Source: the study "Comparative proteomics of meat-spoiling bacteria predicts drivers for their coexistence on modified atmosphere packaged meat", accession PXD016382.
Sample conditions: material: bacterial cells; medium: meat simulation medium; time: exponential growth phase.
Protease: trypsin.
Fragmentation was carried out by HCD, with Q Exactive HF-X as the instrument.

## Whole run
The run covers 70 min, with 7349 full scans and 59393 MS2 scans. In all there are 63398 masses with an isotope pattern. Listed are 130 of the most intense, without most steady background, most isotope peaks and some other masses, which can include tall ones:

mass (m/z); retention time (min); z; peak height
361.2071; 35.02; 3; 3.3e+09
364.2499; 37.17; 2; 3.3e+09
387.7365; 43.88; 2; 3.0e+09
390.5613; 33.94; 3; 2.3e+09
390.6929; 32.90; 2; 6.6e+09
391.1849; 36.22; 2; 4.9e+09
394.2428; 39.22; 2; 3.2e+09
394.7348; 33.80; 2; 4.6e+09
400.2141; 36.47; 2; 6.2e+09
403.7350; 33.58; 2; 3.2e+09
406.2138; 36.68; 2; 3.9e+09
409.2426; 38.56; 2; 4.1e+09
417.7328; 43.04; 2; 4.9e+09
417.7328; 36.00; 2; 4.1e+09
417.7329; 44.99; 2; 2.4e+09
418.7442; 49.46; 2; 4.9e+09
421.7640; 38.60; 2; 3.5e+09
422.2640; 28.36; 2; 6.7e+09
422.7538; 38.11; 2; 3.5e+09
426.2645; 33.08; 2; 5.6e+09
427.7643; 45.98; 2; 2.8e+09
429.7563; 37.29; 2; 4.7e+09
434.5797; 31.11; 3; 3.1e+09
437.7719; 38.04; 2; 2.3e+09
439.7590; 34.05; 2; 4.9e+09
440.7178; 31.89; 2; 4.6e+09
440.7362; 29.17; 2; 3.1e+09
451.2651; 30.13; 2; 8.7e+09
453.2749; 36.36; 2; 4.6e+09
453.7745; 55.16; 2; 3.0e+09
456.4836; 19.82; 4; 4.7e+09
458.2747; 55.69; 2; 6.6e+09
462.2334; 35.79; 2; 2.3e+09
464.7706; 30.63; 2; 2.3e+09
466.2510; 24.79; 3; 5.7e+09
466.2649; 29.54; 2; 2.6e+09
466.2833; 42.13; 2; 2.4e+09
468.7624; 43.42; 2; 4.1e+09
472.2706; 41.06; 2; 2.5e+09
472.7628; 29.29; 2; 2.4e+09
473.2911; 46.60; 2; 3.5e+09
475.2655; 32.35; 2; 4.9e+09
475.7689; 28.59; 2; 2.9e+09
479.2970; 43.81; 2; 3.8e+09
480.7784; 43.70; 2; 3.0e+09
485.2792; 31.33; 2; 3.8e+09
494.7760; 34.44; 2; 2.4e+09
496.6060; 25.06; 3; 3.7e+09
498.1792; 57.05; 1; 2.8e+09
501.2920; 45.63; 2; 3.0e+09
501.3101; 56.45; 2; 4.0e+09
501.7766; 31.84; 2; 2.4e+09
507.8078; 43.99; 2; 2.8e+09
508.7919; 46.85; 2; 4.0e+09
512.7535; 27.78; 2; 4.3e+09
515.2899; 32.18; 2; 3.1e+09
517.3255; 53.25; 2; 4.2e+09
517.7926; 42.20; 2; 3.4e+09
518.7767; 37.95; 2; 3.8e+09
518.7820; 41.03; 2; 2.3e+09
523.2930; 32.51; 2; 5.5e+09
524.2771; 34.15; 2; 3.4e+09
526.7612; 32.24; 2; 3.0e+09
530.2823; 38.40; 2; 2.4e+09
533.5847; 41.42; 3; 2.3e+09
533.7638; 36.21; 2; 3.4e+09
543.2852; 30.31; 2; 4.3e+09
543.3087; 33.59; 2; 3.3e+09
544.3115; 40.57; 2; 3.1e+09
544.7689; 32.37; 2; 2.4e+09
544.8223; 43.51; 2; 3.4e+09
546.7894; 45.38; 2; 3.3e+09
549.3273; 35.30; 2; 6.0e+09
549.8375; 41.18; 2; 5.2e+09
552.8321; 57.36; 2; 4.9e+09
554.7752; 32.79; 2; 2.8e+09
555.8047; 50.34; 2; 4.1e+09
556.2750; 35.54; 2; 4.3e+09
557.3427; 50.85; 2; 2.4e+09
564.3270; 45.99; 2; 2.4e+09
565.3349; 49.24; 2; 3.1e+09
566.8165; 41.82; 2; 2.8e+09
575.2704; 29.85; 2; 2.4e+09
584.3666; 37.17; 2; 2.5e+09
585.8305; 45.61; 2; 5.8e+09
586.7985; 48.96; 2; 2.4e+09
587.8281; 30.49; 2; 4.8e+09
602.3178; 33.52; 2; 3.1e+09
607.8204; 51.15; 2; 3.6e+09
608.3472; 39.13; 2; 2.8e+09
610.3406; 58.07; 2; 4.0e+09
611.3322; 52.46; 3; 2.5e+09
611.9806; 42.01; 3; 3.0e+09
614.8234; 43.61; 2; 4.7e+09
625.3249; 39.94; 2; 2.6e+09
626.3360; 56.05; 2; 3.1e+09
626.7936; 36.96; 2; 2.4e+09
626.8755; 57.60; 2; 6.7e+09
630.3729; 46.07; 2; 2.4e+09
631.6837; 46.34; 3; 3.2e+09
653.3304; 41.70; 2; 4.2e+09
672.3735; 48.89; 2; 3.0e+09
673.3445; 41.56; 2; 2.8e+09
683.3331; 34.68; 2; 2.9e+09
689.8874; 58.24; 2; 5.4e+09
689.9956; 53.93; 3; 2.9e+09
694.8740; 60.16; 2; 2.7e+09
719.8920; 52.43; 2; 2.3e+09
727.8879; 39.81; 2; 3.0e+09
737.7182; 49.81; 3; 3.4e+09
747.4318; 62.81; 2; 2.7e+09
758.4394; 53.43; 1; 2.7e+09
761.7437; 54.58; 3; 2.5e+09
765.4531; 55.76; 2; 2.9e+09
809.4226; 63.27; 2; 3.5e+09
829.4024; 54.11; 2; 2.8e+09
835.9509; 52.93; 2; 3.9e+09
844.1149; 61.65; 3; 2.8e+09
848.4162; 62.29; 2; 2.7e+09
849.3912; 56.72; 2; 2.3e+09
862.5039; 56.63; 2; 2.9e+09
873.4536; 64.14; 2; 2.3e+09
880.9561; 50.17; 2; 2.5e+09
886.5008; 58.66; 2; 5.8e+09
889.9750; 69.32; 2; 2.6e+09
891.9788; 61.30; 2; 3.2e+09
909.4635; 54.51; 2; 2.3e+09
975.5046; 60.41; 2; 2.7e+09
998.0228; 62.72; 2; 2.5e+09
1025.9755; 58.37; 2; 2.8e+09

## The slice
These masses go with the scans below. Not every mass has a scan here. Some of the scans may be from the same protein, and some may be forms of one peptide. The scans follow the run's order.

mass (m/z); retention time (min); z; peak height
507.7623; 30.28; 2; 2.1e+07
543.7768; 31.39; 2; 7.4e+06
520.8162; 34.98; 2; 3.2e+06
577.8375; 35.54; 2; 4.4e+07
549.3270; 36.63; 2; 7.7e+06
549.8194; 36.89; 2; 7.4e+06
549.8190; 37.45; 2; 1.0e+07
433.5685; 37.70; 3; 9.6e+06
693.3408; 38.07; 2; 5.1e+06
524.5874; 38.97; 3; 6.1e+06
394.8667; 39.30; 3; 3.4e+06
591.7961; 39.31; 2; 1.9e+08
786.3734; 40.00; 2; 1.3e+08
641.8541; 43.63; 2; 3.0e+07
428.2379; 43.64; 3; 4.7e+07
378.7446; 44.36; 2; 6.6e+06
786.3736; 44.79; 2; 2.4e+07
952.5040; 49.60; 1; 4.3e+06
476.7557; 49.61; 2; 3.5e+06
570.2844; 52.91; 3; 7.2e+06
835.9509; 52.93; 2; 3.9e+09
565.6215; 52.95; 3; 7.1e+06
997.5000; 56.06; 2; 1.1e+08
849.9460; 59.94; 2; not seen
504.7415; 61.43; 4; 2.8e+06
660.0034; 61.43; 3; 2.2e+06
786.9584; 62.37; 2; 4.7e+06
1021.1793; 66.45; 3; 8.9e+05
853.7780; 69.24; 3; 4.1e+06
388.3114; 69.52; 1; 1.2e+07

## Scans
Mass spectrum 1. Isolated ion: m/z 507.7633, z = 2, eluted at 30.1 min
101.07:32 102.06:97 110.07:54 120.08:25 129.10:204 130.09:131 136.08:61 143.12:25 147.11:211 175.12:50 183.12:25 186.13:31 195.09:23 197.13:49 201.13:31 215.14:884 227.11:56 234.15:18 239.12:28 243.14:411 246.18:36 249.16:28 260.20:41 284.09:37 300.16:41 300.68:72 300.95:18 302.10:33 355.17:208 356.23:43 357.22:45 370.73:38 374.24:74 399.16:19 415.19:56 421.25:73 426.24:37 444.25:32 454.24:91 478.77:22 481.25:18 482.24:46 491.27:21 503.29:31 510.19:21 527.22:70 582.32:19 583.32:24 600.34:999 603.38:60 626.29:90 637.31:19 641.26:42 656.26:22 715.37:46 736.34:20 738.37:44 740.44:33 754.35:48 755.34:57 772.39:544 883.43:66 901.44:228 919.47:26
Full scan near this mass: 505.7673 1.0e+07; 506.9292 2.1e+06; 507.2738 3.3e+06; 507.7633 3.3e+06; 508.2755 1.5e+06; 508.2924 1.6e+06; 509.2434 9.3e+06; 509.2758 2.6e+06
Peak identities:
101.07 imm(Q)
102.06 imm(E)
129.10 y1-H2O
130.09 y1-NH3
147.11 y1
215.14 a2
227.11 int. PE
243.14 b2
246.18 y2
284.09 int. EGD-H2O
300.16 b3
300.68 y5++
302.10 int. EGD
355.17 int. PEQ
356.23 y3-H2O
357.22 y3-NH3
374.24 y3
399.16 int. EGDP
415.19 b4
454.24 int. PEQV
503.29 y4
583.32 y5-NH3
600.34 y5
715.37 y6
772.39 y7
883.43 y8-H2O
901.44 y8
Assignment: LEGDPEQVK, probability 99%
Source protein: Elongation factor Tu (tuf, A0A9Q3XTX4)

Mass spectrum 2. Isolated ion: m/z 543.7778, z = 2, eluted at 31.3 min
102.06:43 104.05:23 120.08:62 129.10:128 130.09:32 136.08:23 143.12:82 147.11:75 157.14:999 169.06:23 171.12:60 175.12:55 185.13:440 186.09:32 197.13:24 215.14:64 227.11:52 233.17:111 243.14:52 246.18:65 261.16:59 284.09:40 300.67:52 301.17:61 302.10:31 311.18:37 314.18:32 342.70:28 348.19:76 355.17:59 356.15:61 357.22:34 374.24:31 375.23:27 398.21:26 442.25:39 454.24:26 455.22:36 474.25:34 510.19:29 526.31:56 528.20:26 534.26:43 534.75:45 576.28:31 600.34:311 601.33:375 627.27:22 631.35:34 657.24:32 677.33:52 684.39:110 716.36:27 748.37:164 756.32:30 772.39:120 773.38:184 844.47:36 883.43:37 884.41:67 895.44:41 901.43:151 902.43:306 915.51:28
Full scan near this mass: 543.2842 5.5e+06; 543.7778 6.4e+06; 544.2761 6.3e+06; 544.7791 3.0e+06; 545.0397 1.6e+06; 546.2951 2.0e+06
Peak identities:
102.06 imm(E)
129.10 y1-H2O
130.09 y1-NH3
147.11 y1
157.14 a2
185.13 b2
215.14 int. LE-CO
227.11 int. PE
243.14 int. LE
246.18 y2
284.09 int. EGD-H2O
301.17 y5++
302.10 int. EGD
314.18 b3
356.15 int. PEQ(+0.98)
357.22 y3-H2O
375.23 y3
455.22 int. PEQ(+0.98)V
601.33 y5
716.36 y6
773.38 y7
884.41 y8-H2O
902.43 y8
Assignment: ALEGDPEQ(+0.98)VK, probability 95%
Source protein: Elongation factor Tu (tuf, A0A9Q3XTX4)

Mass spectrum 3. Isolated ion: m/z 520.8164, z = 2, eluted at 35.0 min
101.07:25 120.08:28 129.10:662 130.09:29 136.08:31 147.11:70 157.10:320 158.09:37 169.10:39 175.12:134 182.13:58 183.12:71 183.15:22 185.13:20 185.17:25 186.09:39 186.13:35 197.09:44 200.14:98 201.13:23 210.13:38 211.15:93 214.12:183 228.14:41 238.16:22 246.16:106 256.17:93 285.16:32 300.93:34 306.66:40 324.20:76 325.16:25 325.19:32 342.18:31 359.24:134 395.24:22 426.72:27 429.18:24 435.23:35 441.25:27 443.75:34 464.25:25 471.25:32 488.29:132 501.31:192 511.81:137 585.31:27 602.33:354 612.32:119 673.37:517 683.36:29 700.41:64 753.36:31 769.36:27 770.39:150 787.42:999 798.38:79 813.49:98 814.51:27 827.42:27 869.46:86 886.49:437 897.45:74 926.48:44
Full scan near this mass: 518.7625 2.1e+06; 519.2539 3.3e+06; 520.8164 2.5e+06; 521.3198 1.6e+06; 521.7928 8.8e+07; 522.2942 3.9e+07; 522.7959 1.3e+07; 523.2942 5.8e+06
Peak identities:
101.07 a1
129.10 y1-H2O
130.09 y1-NH3
147.11 y1
200.14 a2
210.13 b2-H2O
228.14 b2
324.20 b3-NH3
395.24 b4-NH3
501.31 y5
511.81 precursor-H2O++
700.41 y7
813.49 y8
Assignment: QVLAQPGSIK, probability 65%
Source protein: Elongation factor Tu (tuf, A0A9Q3XTX4), if the peptide is right

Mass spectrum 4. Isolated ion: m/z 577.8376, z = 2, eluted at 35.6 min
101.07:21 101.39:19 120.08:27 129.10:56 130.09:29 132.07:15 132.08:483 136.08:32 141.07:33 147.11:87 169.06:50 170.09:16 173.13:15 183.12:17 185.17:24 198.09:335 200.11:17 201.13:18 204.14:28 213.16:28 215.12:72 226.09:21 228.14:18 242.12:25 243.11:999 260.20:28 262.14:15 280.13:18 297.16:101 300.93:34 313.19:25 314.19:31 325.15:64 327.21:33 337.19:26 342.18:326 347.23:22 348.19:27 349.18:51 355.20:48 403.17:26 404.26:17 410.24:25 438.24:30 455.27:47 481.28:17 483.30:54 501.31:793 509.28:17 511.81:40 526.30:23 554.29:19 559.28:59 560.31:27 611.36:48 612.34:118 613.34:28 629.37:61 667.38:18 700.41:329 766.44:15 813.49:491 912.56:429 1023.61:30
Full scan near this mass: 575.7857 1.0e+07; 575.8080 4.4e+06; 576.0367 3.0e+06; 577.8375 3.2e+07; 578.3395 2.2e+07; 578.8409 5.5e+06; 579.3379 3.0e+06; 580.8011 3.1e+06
Peak identities:
101.07 imm(Q)
129.10 y1-H2O
130.09 y1-NH3
147.11 y1
173.13 int. SI-CO
183.12 int. SI-H2O
185.17 int. VL-CO
200.11 int. AQ
201.13 int. SI
213.16 int. VL
215.12 a2
226.09 b2-NH3
228.14 int. QV
242.12 int. PGS
243.11 b2
260.20 y2
297.16 int. AQP
313.19 int. LAQ
314.19 a3
325.15 b3-NH3
342.18 b3
347.23 y3
355.20 int. PGSI
404.26 y4
410.24 int. LAQP
438.24 b4-NH3
455.27 b4
483.30 y5-H2O
501.31 y5
509.28 b5-NH3
511.81 y10-H2O++
526.30 b5
611.36 y6-H2O
612.34 y6-NH3
629.37 y6
700.41 y7
813.49 y8
912.56 y9
Assignment: (+57.02)-GQVLAQPGSIK, probability 55%
Source protein: Elongation factor Tu (tuf, A0A9Q3XTX4), if the peptide is right

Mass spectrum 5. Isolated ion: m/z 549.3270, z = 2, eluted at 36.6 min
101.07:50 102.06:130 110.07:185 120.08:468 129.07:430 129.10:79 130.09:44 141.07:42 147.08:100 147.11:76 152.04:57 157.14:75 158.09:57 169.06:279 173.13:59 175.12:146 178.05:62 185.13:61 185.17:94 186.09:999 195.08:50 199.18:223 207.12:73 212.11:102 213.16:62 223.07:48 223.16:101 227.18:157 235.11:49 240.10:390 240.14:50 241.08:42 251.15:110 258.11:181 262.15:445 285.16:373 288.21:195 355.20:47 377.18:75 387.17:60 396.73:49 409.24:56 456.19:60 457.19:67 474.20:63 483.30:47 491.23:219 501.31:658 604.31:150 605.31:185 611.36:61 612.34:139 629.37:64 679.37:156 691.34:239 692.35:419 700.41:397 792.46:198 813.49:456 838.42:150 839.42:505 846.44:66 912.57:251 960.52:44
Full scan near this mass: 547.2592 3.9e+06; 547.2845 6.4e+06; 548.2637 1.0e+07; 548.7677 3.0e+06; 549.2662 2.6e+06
Peak identities:
101.07 imm(Q)
129.10 y1-H2O
130.09 y1-NH3
147.11 y1
158.09 a2
169.06 b2-NH3
186.09 b2
285.16 b3
483.30 y5-H2O
501.31 y5
611.36 y6-H2O
612.34 y6-NH3
629.37 y6
700.41 y7
813.49 y8
912.57 y9
Assignment: GQVLAQPGSIK, probability 99%
Source protein: Elongation factor Tu (tuf, A0A9Q3XTX4)

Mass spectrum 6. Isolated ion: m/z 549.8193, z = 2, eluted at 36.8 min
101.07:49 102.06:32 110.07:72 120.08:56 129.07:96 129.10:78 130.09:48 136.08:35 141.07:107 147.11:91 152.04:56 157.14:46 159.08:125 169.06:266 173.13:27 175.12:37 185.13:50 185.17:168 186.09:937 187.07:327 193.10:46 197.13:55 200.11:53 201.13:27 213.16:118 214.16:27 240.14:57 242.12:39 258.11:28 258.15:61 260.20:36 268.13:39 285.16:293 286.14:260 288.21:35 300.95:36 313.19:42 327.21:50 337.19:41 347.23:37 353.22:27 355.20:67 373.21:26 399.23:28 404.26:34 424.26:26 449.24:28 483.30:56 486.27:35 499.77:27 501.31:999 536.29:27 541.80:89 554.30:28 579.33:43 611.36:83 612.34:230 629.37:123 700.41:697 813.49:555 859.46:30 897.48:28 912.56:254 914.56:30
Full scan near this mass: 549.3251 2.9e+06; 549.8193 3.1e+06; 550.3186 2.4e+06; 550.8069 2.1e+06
Against scan 5, this peptide measures about 0.98 Da heavier. Shared peaks include scan 5's y1, y5, y6, y7, y8 and y9. Shifted by that mass: scan 5's b2 to 187.07, b3 to 286.14.
Peak identities:
101.07 imm(Q)
129.10 y1-H2O
130.09 y1-NH3
147.11 y1
157.14 int. LA-CO
159.08 a2
169.06 b2-H2O
173.13 int. SI-CO
185.13 int. LA
185.17 int. VL-CO
187.07 b2
200.11 int. AQ
201.13 int. SI
213.16 int. VL
242.12 int. PGS
258.15 a3
260.20 y2
268.13 b3-H2O
286.14 b3
313.19 int. LAQ
347.23 y3
355.20 int. PGSI
399.23 b4
404.26 y4
483.30 y5-H2O
501.31 y5
611.36 y6-H2O
612.34 y6-NH3
629.37 y6
700.41 y7
813.49 y8
912.56 y9
Assignment: GQ(+0.98)VLAQPGSIK, probability 70%; GQVLAQPGSIK isolated at M+1, probability 25%
Deamidation and a 13C precursor both add about 1 Da.
Source protein: Elongation factor Tu (tuf, A0A9Q3XTX4)

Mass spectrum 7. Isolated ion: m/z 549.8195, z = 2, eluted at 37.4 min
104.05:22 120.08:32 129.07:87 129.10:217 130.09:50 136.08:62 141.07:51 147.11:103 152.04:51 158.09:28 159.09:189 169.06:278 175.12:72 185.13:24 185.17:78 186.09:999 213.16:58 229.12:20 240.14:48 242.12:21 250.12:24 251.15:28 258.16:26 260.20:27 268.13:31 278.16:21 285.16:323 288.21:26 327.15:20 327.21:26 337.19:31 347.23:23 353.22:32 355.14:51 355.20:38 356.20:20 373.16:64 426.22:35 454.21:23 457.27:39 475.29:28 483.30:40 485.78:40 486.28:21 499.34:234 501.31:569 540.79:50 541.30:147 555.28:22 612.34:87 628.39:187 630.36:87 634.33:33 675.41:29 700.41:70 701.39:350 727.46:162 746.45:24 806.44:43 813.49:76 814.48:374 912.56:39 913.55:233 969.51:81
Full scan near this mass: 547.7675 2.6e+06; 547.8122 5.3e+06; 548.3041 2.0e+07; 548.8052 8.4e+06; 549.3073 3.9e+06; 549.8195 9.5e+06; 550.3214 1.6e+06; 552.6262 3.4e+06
Against scan 5, the neutral mass is about 0.98 Da heavier. The peaks in common include that scan's b2, b3, y1 and y5. Moved by the same mass: scan 5's y6 to 630.36, y7 to 701.39, y8 to 814.48, y9 to 913.55.
Peak identities:
129.10 y1-H2O
130.09 y1-NH3
147.11 y1
158.09 a2
169.06 b2-NH3
185.13 int. LA
185.17 int. VL-CO
186.09 b2
213.16 int. VL
242.12 int. PGS
260.20 y2
268.13 b3-NH3
285.16 b3
347.23 y3
355.20 int. PGSI
483.30 y5-H2O
501.31 y5
541.30 precursor-NH3++
612.34 y6-H2O
630.36 y6
701.39 y7
814.48 y8
913.55 y9
Assignment: GQVLAQ(+0.98)PGSIK, probability 99%
Source protein: Elongation factor Tu (tuf, A0A9Q3XTX4)

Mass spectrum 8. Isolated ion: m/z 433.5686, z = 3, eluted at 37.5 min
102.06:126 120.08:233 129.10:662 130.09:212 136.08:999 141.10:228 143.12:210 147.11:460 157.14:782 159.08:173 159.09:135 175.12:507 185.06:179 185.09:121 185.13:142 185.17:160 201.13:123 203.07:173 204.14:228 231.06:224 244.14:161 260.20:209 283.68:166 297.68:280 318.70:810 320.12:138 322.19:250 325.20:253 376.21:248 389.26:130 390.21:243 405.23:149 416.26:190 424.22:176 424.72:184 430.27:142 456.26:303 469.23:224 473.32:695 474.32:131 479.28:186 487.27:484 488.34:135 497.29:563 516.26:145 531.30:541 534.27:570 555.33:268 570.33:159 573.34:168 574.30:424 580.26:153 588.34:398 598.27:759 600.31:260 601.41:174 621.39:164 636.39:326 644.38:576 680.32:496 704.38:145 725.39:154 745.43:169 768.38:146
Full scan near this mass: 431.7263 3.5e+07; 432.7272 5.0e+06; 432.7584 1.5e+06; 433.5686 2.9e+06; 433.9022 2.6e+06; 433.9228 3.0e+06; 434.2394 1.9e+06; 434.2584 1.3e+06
Peak identities:
102.06 imm(E)
120.08 imm(F)
175.12 y1
322.19 y2
405.23 y3-CH4SO
430.27 b4
469.23 y3
534.27 y4-CH4SO
570.33 b6-H2O
580.26 y4-H2O
588.34 b6
598.27 y4
704.38 y6-CH4SO
768.38 y6
Assignment: KTTVTGIEM(+15.99)FR, probability 99%
Source protein: Elongation factor Tu (tuf, A0A9Q3XTX4)

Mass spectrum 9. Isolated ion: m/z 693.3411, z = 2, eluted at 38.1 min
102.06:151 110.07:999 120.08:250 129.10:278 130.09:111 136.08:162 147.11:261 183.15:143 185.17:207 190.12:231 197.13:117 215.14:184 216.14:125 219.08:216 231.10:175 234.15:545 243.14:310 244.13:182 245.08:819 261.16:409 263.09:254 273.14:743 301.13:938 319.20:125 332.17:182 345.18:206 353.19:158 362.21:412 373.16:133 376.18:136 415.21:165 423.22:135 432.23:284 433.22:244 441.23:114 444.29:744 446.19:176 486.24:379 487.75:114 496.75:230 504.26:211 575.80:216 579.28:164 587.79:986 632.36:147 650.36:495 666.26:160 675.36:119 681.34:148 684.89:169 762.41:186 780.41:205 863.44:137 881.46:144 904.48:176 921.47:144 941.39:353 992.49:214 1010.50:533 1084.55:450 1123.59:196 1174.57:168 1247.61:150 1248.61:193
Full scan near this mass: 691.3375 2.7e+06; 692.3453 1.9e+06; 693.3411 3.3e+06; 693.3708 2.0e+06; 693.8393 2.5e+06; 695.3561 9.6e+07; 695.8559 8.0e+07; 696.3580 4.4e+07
Peak identities:
102.06 imm(E)
110.07 imm(H)
245.08 y2-H2O
263.09 y2
332.17 b8-H2O++
376.18 y3
432.23 b10-H2O++
441.23 b10++
496.75 b11-H2O++
681.34 b8
762.41 b9-H2O
780.41 b9
863.44 b10-H2O
881.46 b10
992.49 b11-H2O
1010.50 b11
1123.59 b12
Assignment: GHTVGAGTVTEIED, probability 85%
Source protein: Elongation factor Tu (tuf, A0A9Q3XTX4)

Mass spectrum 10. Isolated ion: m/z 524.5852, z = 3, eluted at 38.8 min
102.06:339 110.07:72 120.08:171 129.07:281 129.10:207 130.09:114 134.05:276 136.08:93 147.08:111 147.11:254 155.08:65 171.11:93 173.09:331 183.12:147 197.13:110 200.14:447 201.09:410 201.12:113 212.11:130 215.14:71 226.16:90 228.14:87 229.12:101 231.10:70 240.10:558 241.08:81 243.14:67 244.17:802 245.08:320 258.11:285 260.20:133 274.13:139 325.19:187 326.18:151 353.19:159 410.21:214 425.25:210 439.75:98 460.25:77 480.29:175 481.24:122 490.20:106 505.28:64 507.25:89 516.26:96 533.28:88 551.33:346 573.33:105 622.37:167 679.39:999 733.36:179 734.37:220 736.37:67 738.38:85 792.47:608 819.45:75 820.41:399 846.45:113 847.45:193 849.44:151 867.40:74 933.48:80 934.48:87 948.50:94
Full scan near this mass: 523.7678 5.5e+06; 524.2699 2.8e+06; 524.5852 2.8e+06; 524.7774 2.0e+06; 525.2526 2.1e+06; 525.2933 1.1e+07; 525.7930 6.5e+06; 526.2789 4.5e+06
Peak identities:
102.06 a1
110.07 imm(H)
134.05 y1
245.08 y2-H2O
867.40 b10
Assignment: EGGHTVGAGTVTEIED, probability 60%
Source protein: Elongation factor Tu (tuf, A0A9Q3XTX4), if the peptide is right

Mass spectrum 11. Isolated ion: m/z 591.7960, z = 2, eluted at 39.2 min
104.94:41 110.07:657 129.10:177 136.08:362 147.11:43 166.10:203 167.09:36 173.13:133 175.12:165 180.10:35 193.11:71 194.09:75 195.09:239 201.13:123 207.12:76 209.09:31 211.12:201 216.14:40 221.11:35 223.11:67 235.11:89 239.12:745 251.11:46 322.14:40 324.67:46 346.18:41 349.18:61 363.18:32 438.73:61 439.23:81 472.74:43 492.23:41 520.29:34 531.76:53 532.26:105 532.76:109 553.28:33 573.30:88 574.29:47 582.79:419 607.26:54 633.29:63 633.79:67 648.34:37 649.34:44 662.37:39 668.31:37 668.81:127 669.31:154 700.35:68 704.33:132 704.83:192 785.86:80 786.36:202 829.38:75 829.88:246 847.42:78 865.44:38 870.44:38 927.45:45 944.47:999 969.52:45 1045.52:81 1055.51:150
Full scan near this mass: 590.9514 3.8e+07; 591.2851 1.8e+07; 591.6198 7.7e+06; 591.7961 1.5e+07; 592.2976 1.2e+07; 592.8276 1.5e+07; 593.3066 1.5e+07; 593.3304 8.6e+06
Peak identities:
110.07 imm(H)
136.08 imm(Y)
175.12 y1
211.12 a2
221.11 b2-H2O
239.12 b2
346.18 int. TPF
472.74 y7++
553.28 y4
582.79 precursor-H2O++
700.35 y5
847.42 y6
927.45 y7-NH3
944.47 y7
1045.52 y8
Assignment: HTPFFTNYR, probability 99%
Source protein: Elongation factor Tu (tuf, A0A9Q3XTX4)

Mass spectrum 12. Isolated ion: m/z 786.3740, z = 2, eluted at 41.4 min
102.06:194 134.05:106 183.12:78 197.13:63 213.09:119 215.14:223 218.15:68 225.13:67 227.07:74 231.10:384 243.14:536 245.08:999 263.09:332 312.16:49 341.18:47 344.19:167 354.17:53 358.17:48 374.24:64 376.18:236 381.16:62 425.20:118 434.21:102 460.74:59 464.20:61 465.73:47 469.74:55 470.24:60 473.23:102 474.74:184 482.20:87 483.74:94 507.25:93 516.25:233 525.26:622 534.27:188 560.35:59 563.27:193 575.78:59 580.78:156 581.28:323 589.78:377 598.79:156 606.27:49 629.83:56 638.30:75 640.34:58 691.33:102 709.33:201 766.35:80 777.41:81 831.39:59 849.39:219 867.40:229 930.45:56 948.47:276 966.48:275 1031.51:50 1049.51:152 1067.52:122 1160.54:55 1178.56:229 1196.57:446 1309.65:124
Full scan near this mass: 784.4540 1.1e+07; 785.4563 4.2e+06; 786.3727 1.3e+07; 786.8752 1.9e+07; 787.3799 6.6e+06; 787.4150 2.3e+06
Relative to scan 9, this peptide measures about 186.07 Da heavier. Recurring here: scan 9's y2 and y3. Shifted by that mass, divided by the ion's charge: scan 9's b8 to 867.40 (b10 here), b9 to 966.48 (b11 here), b10 to 1067.52 (b12 here), b10++ to 534.27 (b12++ here), b11 to 1196.57 (b13 here).
Peak identities:
102.06 a1
134.05 y1
213.09 int. TE-H2O
215.14 int. EI-CO
225.13 int. EI-H2O
231.10 int. TE
243.14 int. EI
245.08 y2-H2O
263.09 y2
344.19 int. TEI
358.17 y3-H2O
376.18 y3
381.16 b4
425.20 b10-H2O++
434.21 b10++
464.20 b5-H2O
473.23 int. TEIE
474.74 b11-H2O++
482.20 b5
483.74 b11++
525.26 b12-H2O++
534.27 b12++
563.27 b6-H2O
581.28 b6
589.78 b13-H2O++
598.79 b13++
606.27 y5
638.30 b7
691.33 b8-H2O
709.33 b8
766.35 b9
849.39 b10-H2O
867.40 b10
948.47 b11-H2O
966.48 b11
1049.51 b12-H2O
1067.52 b12
1178.56 b13-H2O
1196.57 b13
1309.65 b14
Assignment: EGGHTVGAGTVTEIED, probability 99%
Source protein: Elongation factor Tu (tuf, A0A9Q3XTX4)

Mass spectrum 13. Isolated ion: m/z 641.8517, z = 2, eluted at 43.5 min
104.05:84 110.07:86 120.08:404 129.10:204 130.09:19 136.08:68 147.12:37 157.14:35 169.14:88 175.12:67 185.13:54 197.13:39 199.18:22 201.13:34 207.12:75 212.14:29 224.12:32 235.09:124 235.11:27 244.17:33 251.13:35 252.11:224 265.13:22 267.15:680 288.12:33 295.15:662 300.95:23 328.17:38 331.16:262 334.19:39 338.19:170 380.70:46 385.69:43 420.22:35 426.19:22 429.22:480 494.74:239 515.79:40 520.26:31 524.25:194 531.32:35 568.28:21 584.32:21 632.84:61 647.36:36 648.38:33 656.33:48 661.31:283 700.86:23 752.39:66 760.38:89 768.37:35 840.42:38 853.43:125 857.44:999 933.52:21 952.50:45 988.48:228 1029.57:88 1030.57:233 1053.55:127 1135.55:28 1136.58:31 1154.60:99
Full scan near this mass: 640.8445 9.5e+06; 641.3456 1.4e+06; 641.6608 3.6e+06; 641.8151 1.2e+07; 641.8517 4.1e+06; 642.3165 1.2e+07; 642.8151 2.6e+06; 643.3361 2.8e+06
Peak identities:
104.05 imm(M)
120.08 imm(F)
175.12 y1
212.14 b2-H2O
531.32 b5
752.39 y6
853.43 y7
952.50 y8
1053.55 y9
1136.58 y10-H2O
1154.60 y10
Assignment: KTTVTGIEMFR, probability 99%
Source protein: Elongation factor Tu (tuf, A0A9Q3XTX4)
Further peaks fit a co-eluting peptide: FFMPVHGEYR, charge 2, m/z 641.81; its peaks: b2 295.15, y2 338.19, b3 426.19, y4 524.25, y5 661.31, y6 760.38, y7 857.44, y8 988.48, y9 1135.55

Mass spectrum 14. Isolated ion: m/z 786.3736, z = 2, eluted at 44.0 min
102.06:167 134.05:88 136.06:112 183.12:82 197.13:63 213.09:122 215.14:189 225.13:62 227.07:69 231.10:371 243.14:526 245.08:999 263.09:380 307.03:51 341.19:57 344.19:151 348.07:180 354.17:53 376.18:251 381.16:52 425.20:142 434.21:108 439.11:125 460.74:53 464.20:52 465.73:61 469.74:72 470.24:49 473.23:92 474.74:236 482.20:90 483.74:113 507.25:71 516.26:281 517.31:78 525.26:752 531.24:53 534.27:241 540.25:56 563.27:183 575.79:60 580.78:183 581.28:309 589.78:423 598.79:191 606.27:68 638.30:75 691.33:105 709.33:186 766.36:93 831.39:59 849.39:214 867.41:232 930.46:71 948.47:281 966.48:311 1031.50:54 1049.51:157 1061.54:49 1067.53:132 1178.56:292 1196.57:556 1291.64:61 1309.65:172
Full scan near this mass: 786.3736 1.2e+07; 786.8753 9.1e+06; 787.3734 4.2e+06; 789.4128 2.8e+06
Same precursor as scan 12, but 3 min later. The peaks in common include scan 12's b12++, b13, b13++, b14, y1, y2, y3 and y5.
Peak identities:
102.06 a1
134.05 y1
213.09 int. TE-H2O
215.14 int. EI-CO
225.13 int. EI-H2O
231.10 int. TE
243.14 int. EI
245.08 y2-H2O
263.09 y2
344.19 int. TEI
376.18 y3
381.16 b4
425.20 b10-H2O++
434.21 b10++
464.20 b5-H2O
473.23 int. TEIE
474.74 b11-H2O++
482.20 b5
483.74 b11++
525.26 b12-H2O++
534.27 b12++
563.27 b6-H2O
581.28 b6
589.78 b13-H2O++
598.79 b13++
606.27 y5
638.30 b7
691.33 b8-H2O
709.33 b8
766.36 b9
849.39 b10-H2O
867.41 b10
948.47 b11-H2O
966.48 b11
1049.51 b12-H2O
1067.53 b12
1178.56 b13-H2O
1196.57 b13
1291.64 b14-H2O
1309.65 b14
Assignment: EGGHTVGAGTVTEIED, probability 99%
Source protein: Elongation factor Tu (tuf, A0A9Q3XTX4)

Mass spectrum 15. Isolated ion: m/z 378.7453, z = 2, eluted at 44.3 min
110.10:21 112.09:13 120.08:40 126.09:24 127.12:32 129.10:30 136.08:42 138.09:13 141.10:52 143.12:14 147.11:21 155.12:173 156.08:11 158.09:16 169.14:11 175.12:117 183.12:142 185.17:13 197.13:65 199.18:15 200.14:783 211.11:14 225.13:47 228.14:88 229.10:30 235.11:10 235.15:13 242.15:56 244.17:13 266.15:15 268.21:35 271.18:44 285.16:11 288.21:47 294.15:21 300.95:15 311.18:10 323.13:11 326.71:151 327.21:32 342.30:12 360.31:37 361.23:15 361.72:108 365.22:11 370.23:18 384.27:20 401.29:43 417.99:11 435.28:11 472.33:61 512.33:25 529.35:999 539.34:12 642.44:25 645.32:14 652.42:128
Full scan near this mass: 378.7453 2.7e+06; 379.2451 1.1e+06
Peak identities:
112.09 imm(R-NH3)
158.09 y1-NH3
175.12 y1
200.14 a2
211.11 b2-NH3
228.14 b2
242.15 int. IGA
271.18 y2-NH3
285.16 b3
288.21 y2
370.23 precursor-NH3++
384.27 y3-NH3
401.29 y3
472.33 y4
512.33 y5-NH3
529.35 y5
642.44 y6
Assignment: NIGALLR, probability 99%
Source protein: Elongation factor Tu (tuf, A0A9Q3XTX4)

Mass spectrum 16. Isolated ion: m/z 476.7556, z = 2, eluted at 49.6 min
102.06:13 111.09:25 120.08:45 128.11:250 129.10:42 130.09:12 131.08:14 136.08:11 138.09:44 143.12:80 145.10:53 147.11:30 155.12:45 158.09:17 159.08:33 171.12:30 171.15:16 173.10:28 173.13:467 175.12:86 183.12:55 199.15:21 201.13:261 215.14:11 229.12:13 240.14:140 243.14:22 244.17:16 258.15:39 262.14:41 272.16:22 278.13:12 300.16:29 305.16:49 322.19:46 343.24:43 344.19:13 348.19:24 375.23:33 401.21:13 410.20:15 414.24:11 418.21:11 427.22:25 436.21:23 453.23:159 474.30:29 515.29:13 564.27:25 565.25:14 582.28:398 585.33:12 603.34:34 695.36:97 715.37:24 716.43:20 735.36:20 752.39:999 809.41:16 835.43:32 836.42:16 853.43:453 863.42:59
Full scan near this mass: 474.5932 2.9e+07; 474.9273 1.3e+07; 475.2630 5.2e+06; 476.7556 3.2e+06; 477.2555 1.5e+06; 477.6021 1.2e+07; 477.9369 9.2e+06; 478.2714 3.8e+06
Compared with scan 13, the neutral mass is about 330.19 Da lighter. The peaks in common include scan 13's y1, y6 and y7. Moved by the same mass: scan 13's b5 to 201.13 (b2 here).
Peak identities:
102.06 imm(E)
120.08 imm(F)
131.08 int. TG-CO
143.12 int. GI-CO
158.09 y1-NH3
159.08 int. TG
171.12 int. GI
173.13 a2
175.12 y1
183.12 b2-H2O
201.13 b2
215.14 int. IE-CO
240.14 b3-H2O
243.14 int. IE
258.15 b3
272.16 int. TGI
300.16 int. GIE
305.16 y2-NH3
322.19 y2
348.19 y5++
401.21 int. TGIE
418.21 y7-H2O++
427.22 y7++
436.21 y3-NH3
453.23 y3
564.27 y4-H2O
565.25 y4-NH3
582.28 y4
695.36 y5
735.36 y6-NH3
752.39 y6
835.43 y7-H2O
853.43 y7
Assignment: VTGIEMFR, probability 99%
Source protein: Elongation factor Tu (tuf, A0A9Q3XTX4)

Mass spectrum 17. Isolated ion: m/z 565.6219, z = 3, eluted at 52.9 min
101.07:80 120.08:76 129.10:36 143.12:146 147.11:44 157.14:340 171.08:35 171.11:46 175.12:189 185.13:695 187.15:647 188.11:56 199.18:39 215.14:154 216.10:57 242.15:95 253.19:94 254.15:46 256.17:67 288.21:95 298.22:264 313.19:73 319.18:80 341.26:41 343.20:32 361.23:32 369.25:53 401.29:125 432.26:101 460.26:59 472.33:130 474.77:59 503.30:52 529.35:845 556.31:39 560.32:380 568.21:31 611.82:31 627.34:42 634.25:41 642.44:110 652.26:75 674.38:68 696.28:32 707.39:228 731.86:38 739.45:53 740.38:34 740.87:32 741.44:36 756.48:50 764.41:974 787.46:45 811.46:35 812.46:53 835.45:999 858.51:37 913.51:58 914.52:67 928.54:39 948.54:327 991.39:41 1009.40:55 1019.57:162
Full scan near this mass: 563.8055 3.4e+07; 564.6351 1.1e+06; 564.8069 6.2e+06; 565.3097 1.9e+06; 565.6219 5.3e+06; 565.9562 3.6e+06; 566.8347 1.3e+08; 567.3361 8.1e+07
Against scan 15, the neutral mass is about 938.37 Da heavier. Shared peaks include scan 15's y1, y2, y3, y4, y5 and y6.
Peak identities:
101.07 imm(Q)
175.12 y1
187.15 a2
215.14 b2
242.15 int. IGA
288.21 y2
298.22 int. ALL
401.29 y3
472.33 y4
529.35 y5
642.44 y6
696.28 b6
731.86 y14-H2O++
739.45 y7-NH3
756.48 y7
928.54 y9
Assignment: TLEEAQAGDNIGALLR with an aluminium ion in place of three protons (+23.958 Da); the site is not settled, probability 90%
Source protein: Elongation factor Tu (tuf, A0A9Q3XTX4)

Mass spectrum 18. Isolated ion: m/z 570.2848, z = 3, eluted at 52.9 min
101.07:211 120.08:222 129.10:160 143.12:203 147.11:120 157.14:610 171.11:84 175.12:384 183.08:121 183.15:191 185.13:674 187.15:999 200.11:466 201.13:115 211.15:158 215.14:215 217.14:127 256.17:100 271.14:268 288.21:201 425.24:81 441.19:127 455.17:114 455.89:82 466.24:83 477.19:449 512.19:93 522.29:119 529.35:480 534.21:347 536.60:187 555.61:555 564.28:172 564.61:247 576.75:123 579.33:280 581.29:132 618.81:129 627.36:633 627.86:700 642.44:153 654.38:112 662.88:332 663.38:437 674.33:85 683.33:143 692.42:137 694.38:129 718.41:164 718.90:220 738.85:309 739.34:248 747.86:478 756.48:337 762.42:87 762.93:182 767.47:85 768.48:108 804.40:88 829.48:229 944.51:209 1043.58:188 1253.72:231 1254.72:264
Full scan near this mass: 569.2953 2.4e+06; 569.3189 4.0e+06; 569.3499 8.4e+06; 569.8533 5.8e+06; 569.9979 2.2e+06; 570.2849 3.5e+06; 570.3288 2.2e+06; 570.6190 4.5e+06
Against scan 17, this peptide measures about 13.99 Da heavier. Shared peaks include scan 17's b2, y1, y2, y5, y6 and y7.
Peak identities:
101.07 imm(Q)
175.12 y1
187.15 a2
215.14 b2
271.14 int. AQA
288.21 y2
455.89 y13+++
529.35 y5
536.60 y15+++
564.28 precursor-H2O+++
564.61 precursor-NH3+++
618.81 y12++
642.44 y6
674.33 y13-H2O++
683.33 y13++
738.85 y14-H2O++
739.34 y14-NH3++
747.86 y14++
756.48 y7
804.40 y15++
Assignment: TLEEAQAGDNIGALLR, carrying a calcium ion in place of two protons (+37.947 Da) at an undetermined site, probability 90%
Source protein: Elongation factor Tu (tuf, A0A9Q3XTX4)

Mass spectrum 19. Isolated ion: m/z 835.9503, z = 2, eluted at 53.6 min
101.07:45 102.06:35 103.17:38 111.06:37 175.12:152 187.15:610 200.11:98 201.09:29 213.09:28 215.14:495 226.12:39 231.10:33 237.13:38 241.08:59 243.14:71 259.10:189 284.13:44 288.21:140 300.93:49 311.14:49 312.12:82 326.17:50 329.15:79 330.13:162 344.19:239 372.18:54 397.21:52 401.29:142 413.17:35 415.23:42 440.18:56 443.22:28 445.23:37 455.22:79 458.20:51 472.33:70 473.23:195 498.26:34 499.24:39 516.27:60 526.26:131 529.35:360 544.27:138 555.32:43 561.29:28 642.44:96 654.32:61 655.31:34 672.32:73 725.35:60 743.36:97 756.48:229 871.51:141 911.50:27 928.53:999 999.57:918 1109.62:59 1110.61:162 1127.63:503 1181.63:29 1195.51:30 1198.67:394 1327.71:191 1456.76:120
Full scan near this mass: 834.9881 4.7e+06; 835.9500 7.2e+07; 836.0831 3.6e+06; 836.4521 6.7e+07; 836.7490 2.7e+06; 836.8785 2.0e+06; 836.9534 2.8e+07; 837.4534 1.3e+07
Compared with scan 17, the neutral mass is about 23.96 Da lighter. The peaks in common include that scan's y1, y2, y3, y4, y5, y6, y7 and y9. Shifted by that mass: that scan's b6 to 672.32.
Peak identities:
101.07 imm(Q)
102.06 imm(E)
175.12 y1
187.15 a2
200.11 int. AQ
201.09 int. EA
215.14 b2
231.10 int. EE-CO
241.08 int. EE-H2O
243.14 int. LE
259.10 int. EE
288.21 y2
311.14 int. EAQ-H2O
312.12 int. EEA-H2O
326.17 b3-H2O
329.15 int. EAQ
330.13 int. EEA
344.19 b3
372.18 int. LEE
401.29 y3
443.22 int. LEEA
445.23 a4
455.22 b4-H2O
458.20 int. EEAQ
472.33 y4
473.23 b4
516.27 a5
526.26 b5-H2O
529.35 y5
544.27 b5
555.32 y11-H2O++
642.44 y6
654.32 b6-H2O
672.32 b6
725.35 b7-H2O
743.36 b7
756.48 y7
871.51 y8
911.50 y9-NH3
928.53 y9
999.57 y10
1109.62 y11-H2O
1110.61 y11-NH3
1127.63 y11
1198.67 y12
1327.71 y13
1456.76 y14
Assignment: TLEEAQAGDNIGALLR, probability 99%
Source protein: Elongation factor Tu (tuf, A0A9Q3XTX4)

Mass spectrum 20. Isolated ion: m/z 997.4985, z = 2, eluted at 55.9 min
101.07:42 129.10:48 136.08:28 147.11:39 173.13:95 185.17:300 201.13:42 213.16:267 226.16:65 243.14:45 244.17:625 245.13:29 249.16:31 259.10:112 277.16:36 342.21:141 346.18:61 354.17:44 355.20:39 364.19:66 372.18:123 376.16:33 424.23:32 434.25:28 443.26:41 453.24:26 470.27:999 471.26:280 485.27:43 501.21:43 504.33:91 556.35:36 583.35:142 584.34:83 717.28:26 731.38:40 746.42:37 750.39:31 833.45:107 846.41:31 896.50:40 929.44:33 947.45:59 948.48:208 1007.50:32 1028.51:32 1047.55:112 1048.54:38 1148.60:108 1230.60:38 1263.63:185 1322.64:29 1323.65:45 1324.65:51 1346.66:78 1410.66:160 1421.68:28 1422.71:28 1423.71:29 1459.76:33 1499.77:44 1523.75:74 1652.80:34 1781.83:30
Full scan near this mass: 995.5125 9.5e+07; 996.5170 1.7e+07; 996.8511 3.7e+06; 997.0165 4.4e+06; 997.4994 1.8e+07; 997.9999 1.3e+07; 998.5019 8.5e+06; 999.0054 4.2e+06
Peak identities:
129.10 y1-H2O
136.08 imm(Y)
147.11 y1
173.13 int. TV-CO
185.17 a2
201.13 int. TV
213.16 b2
226.16 y2-H2O
243.14 int. IE
244.17 y2
249.16 int. YI-CO
259.10 int. EE
277.16 int. YI
342.21 b3
346.18 int. SYI-H2O
354.17 int. IEE-H2O
355.20 y3-H2O
364.19 int. SYI
372.18 int. IEE
376.16 int. LM(+15.99)D
443.26 a4
453.24 b4-H2O
470.27 y4
471.26 b4
485.27 int. IEEL
583.35 y5
584.34 b5
731.38 b6
746.42 y6
833.45 y7
846.41 b7
929.44 b8-H2O
947.45 b8
948.48 y8
1028.51 b9-H2O
1047.55 y9
1148.60 y10
1263.63 y11
1346.66 y12-CH4SO
1410.66 y12
1523.75 y13
1652.80 y14
1781.83 y15
Assignment: VIEELM(+15.99)DTVDSYIPEPK, probability 99%
Source protein: Elongation factor Tu (tuf, A0A9Q3XTX4)

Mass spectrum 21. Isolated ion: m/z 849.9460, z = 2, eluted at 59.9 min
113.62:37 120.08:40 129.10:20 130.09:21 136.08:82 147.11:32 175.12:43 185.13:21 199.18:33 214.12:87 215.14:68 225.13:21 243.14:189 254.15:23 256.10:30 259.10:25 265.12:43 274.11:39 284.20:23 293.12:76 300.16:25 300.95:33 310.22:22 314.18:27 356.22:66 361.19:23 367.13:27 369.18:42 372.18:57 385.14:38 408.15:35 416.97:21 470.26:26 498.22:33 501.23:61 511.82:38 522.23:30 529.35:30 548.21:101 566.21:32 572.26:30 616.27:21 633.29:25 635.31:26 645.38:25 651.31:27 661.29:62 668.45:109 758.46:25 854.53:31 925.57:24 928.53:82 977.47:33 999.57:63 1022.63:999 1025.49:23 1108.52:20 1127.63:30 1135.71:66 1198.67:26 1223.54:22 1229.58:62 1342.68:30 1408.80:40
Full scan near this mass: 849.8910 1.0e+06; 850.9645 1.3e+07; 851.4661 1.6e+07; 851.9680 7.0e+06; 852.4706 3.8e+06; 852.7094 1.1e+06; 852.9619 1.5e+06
Against scan 19, the neutral mass is about 27.99 Da heavier. Shared peaks include that scan's y1, y5, y9, y10, y11 and y12. Moved by the same mass: that scan's b2 to 243.14, b3 to 372.18, b4 to 501.23, b5 to 572.26.
Peak identities:
175.12 y1
215.14 a2
225.13 b2-H2O
243.14 b2
372.18 b3
501.23 b4
529.35 y5
572.26 b5
928.53 y9
999.57 y10
1127.63 y11
1198.67 y12
Assignment: (+27.99)-TLEEAQAGDNIGALLR, probability 80%; T(+27.99)LEEAQAGDNIGALLR, probability 5%
Too few site-determining ions to place the modification firmly.
Source protein: Elongation factor Tu (tuf, A0A9Q3XTX4)

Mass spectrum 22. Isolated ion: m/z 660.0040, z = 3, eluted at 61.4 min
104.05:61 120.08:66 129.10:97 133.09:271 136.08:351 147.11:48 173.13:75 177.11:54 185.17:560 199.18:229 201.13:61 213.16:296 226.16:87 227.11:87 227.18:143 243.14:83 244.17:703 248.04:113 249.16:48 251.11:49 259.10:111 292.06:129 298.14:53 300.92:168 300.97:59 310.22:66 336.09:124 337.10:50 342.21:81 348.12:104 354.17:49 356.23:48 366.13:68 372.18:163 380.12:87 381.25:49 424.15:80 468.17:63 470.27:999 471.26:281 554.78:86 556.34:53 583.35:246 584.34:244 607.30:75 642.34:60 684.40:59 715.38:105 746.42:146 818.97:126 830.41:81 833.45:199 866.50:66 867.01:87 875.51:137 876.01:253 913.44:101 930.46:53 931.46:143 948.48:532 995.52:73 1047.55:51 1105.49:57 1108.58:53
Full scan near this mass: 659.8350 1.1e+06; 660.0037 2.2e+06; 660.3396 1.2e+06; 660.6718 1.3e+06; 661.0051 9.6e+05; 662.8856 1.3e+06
Compared with scan 20, this peptide measures about 15.99 Da lighter. Shared peaks include scan 20's y1, y2, y4, y5, y6, y7, y8 and y9. Moved by the same mass: that scan's b6 to 715.38, b7 to 830.41, b8 to 931.46.
Peak identities:
104.05 imm(M)
129.10 y1-H2O
136.08 imm(Y)
147.11 y1
173.13 int. TV-CO
185.17 a2
201.13 int. TV
213.16 b2
226.16 y2-H2O
227.11 int. PE
243.14 int. IE
244.17 y2
251.11 int. SY
259.10 int. EE
342.21 b3
348.12 int. MDT
354.17 int. IEE-H2O
366.13 int. DSY
372.18 int. IEE
470.27 y4
556.34 a5
583.35 y5
584.34 b5
715.38 b6
746.42 y6
830.41 b7
833.45 y7
913.44 b8-H2O
930.46 y8-H2O
931.46 b8
948.48 y8
1047.55 y9
Assignment: VIEELMDTVDSYIPEPK, probability 99%
Source protein: Elongation factor Tu (tuf, A0A9Q3XTX4)

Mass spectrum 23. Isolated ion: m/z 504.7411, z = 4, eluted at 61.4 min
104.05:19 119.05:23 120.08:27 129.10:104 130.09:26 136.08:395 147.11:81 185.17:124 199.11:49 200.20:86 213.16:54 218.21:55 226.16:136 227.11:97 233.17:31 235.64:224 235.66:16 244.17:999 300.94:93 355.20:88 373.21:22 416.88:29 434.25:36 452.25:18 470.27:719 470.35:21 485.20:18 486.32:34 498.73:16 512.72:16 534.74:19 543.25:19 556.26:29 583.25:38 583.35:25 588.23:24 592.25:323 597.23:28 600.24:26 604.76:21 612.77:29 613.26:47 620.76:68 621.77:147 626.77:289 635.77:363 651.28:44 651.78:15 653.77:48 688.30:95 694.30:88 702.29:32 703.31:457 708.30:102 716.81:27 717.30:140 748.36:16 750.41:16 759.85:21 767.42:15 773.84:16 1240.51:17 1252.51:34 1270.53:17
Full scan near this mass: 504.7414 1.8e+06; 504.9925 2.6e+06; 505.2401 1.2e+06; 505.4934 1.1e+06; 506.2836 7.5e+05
Against scan 22, the neutral mass is about 37.95 Da heavier. Recurring here: that scan's b2, y1, y2, y4 and y5.
Peak identities:
104.05 imm(M)
129.10 y1-H2O
130.09 y1-NH3
136.08 imm(Y)
147.11 y1
185.17 a2
199.11 int. PE-CO
213.16 b2
226.16 y2-H2O
227.11 int. PE
235.64 y4++
244.17 y2
355.20 y3-H2O
373.21 y3
452.25 y4-H2O
470.27 y4
583.35 y5
651.28 y11++
708.30 y12-NH3++
716.81 y12++
1252.51 b11-H2O
1270.53 b11
Assignment: VIEELMDTVDSYIPEPK with a calcium ion in place of two protons (+37.947 Da); the site is not settled, probability 90%
Source protein: Elongation factor Tu (tuf, A0A9Q3XTX4)

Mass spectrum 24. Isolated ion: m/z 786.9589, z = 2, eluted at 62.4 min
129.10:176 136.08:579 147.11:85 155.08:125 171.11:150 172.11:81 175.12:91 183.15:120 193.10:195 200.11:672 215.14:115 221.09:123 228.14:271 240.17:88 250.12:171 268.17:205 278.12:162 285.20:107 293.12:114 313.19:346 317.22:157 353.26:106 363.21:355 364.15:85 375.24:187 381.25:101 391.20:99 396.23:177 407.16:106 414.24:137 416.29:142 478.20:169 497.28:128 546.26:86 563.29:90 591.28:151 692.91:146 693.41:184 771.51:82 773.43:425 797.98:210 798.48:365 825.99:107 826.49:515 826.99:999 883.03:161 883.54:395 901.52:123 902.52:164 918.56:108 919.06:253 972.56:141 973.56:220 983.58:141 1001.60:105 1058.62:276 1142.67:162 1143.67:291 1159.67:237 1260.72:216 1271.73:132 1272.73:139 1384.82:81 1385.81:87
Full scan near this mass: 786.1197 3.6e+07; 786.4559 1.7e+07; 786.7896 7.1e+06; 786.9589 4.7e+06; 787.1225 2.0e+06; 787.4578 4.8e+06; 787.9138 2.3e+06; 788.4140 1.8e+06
Peak identities:
129.10 y1-H2O
147.11 y1
172.11 a2
200.11 b2
285.20 a3
313.19 b3
317.22 y3
396.23 b4-H2O
414.24 b4
416.29 y4
497.28 b5-H2O
771.51 y7
1001.60 y9
1058.62 y10
1159.67 y11
1260.72 y12
Assignment: (+43.01)-GVLTTGTEIEIVGLK, probability 85%
Source protein: Elongation factor Tu (tuf, A0A9Q3XTX4)

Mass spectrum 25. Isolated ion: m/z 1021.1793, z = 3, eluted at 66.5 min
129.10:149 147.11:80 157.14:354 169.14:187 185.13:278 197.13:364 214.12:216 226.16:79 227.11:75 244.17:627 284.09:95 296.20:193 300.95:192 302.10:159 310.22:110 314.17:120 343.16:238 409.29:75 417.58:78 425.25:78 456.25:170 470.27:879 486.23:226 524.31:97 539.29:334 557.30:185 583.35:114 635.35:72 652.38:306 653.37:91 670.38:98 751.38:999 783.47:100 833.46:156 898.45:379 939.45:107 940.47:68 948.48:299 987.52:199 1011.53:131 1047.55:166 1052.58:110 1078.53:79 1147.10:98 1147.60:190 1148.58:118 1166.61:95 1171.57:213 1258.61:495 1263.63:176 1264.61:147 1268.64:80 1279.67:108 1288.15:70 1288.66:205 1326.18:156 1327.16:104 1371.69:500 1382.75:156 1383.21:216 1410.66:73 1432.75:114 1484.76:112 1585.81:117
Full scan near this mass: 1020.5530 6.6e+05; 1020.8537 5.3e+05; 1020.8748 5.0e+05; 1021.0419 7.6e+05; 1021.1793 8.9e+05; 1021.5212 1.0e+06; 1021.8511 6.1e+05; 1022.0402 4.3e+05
Peak identities:
129.10 y1-H2O
147.11 y1
157.14 a2
185.13 b2
226.16 y2-H2O
244.17 y2
284.09 int. EGD-H2O
302.10 int. EGD
314.17 b3
470.27 y4
486.23 b5
583.35 y5
833.46 y7
939.45 b9
948.48 y8
1047.55 y9
1148.58 y10
1166.61 b11
1263.63 y11
1288.15 y22++
1410.66 y12
Assignment: ALEGDPEQVKVIEELM(+15.99)DTVDSYIPEPK isolated at M+1, probability 80%
Source protein: Elongation factor Tu (tuf, A0A9Q3XTX4), if the peptide is right

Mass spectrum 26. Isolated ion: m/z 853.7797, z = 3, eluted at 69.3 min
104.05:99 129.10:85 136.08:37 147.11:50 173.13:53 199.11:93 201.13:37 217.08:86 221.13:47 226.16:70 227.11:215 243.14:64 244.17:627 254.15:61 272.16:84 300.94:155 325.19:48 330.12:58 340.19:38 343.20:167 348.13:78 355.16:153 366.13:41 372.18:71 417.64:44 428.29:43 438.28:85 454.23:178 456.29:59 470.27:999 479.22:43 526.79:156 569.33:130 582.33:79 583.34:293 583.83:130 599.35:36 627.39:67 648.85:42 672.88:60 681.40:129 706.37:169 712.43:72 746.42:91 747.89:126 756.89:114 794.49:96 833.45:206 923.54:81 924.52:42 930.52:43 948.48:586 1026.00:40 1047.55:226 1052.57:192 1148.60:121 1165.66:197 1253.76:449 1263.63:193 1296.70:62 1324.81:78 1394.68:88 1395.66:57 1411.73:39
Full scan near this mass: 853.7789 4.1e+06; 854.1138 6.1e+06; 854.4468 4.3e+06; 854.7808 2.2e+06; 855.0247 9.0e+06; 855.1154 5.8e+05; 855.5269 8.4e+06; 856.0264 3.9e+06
Against scan 22, the neutral mass is about 581.33 Da heavier. Shared peaks include scan 22's y1, y2, y4, y6, y7, y8 and y9. Moved by the same mass: that scan's b2 to 794.49 (b7 here), b5 to 1165.66 (b10 here), b6 to 1296.70 (b11 here), b7 to 1411.73 (b12 here).
Peak identities:
104.05 imm(M)
129.10 y1-H2O
136.08 imm(Y)
147.11 y1
173.13 int. TV-CO
199.11 a2
201.13 int. TV
217.08 int. DT
226.16 y2-H2O
227.11 b2
243.14 int. IE
244.17 y2
330.12 int. MDT-H2O
340.19 int. IPE
348.13 int. MDT
355.16 b3
366.13 int. DSY
372.18 int. IEE
454.23 b4
470.27 y4
479.22 int. DSYI
526.79 b9++
582.33 b5
648.85 b11++
681.40 b6
706.37 b12++
746.42 y6
747.89 b13-H2O++
756.89 b13++
794.49 b7
833.45 y7
948.48 y8
1047.55 y9
1052.57 b9
1148.60 y10
1165.66 b10
1263.63 y11
1296.70 b11
1411.73 b12
Assignment: PEQVKVIEELMDTVDSYIPEPK, probability 99%
Source protein: Elongation factor Tu (tuf, A0A9Q3XTX4)

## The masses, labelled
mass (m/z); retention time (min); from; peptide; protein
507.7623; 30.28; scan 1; LEGDPEQVK; tuf
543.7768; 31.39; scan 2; ALEGDPEQ(+0.98)VK; tuf
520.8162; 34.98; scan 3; QVLAQPGSIK (uncertain); tuf, if the peptide is right
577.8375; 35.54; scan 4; (+57.02)-GQVLAQPGSIK (uncertain); tuf, if the peptide is right
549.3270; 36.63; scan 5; GQVLAQPGSIK; tuf
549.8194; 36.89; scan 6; GQ(+0.98)VLAQPGSIK (uncertain); tuf
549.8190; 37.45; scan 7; GQVLAQ(+0.98)PGSIK; tuf
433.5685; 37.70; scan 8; KTTVTGIEM(+15.99)FR; tuf
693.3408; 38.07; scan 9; GHTVGAGTVTEIED; tuf
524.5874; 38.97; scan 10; EGGHTVGAGTVTEIED (uncertain); tuf, if the peptide is right
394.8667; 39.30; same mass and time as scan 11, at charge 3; HTPFFTNYR; tuf
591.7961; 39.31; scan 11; HTPFFTNYR; tuf
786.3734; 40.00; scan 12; EGGHTVGAGTVTEIED; tuf
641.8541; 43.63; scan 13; KTTVTGIEMFR; tuf
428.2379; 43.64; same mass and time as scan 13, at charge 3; KTTVTGIEMFR; tuf
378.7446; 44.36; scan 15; NIGALLR; tuf
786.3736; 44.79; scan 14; EGGHTVGAGTVTEIED; tuf
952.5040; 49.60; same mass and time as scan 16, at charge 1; VTGIEMFR; tuf
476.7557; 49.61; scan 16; VTGIEMFR; tuf
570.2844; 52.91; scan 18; TLEEAQAGDNIGALLR plus a calcium ion in place of two protons (+37.947 Da), site not determined; tuf
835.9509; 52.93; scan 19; TLEEAQAGDNIGALLR; tuf
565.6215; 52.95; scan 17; TLEEAQAGDNIGALLR and an aluminium ion in place of three protons (+23.958 Da), position not fixed by the fragments; tuf
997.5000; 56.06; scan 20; VIEELM(+15.99)DTVDSYIPEPK; tuf
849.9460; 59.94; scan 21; (+27.99)-TLEEAQAGDNIGALLR (site uncertain); tuf
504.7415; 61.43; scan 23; VIEELMDTVDSYIPEPK with a calcium ion in place of two protons (+37.947 Da) (unlocalised); tuf
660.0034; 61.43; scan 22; VIEELMDTVDSYIPEPK; tuf
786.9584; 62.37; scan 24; (+43.01)-GVLTTGTEIEIVGLK; tuf
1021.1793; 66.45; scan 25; ALEGDPEQVKVIEELM(+15.99)DTVDSYIPEPK isolated at M+1 (uncertain); tuf, if the peptide is right
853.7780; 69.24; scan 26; PEQVKVIEELMDTVDSYIPEPK; tuf
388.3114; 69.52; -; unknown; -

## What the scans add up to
- Scans 1, 2, 5, 6, 7, 8, 9, 11, 12, 13, 14, 15, 16, 17, 18, 19, 20, 21, 22, 23, 24 and 26: 13 peptides of Elongation factor Tu (tuf, A0A9Q3XTX4). These scans cover residues 178-204, 235-249, 254-264, 266-281, 291-301, 321-329 and 380-395 of its 395 residues. Scans 3, 4, 10 and 25 may belong here too.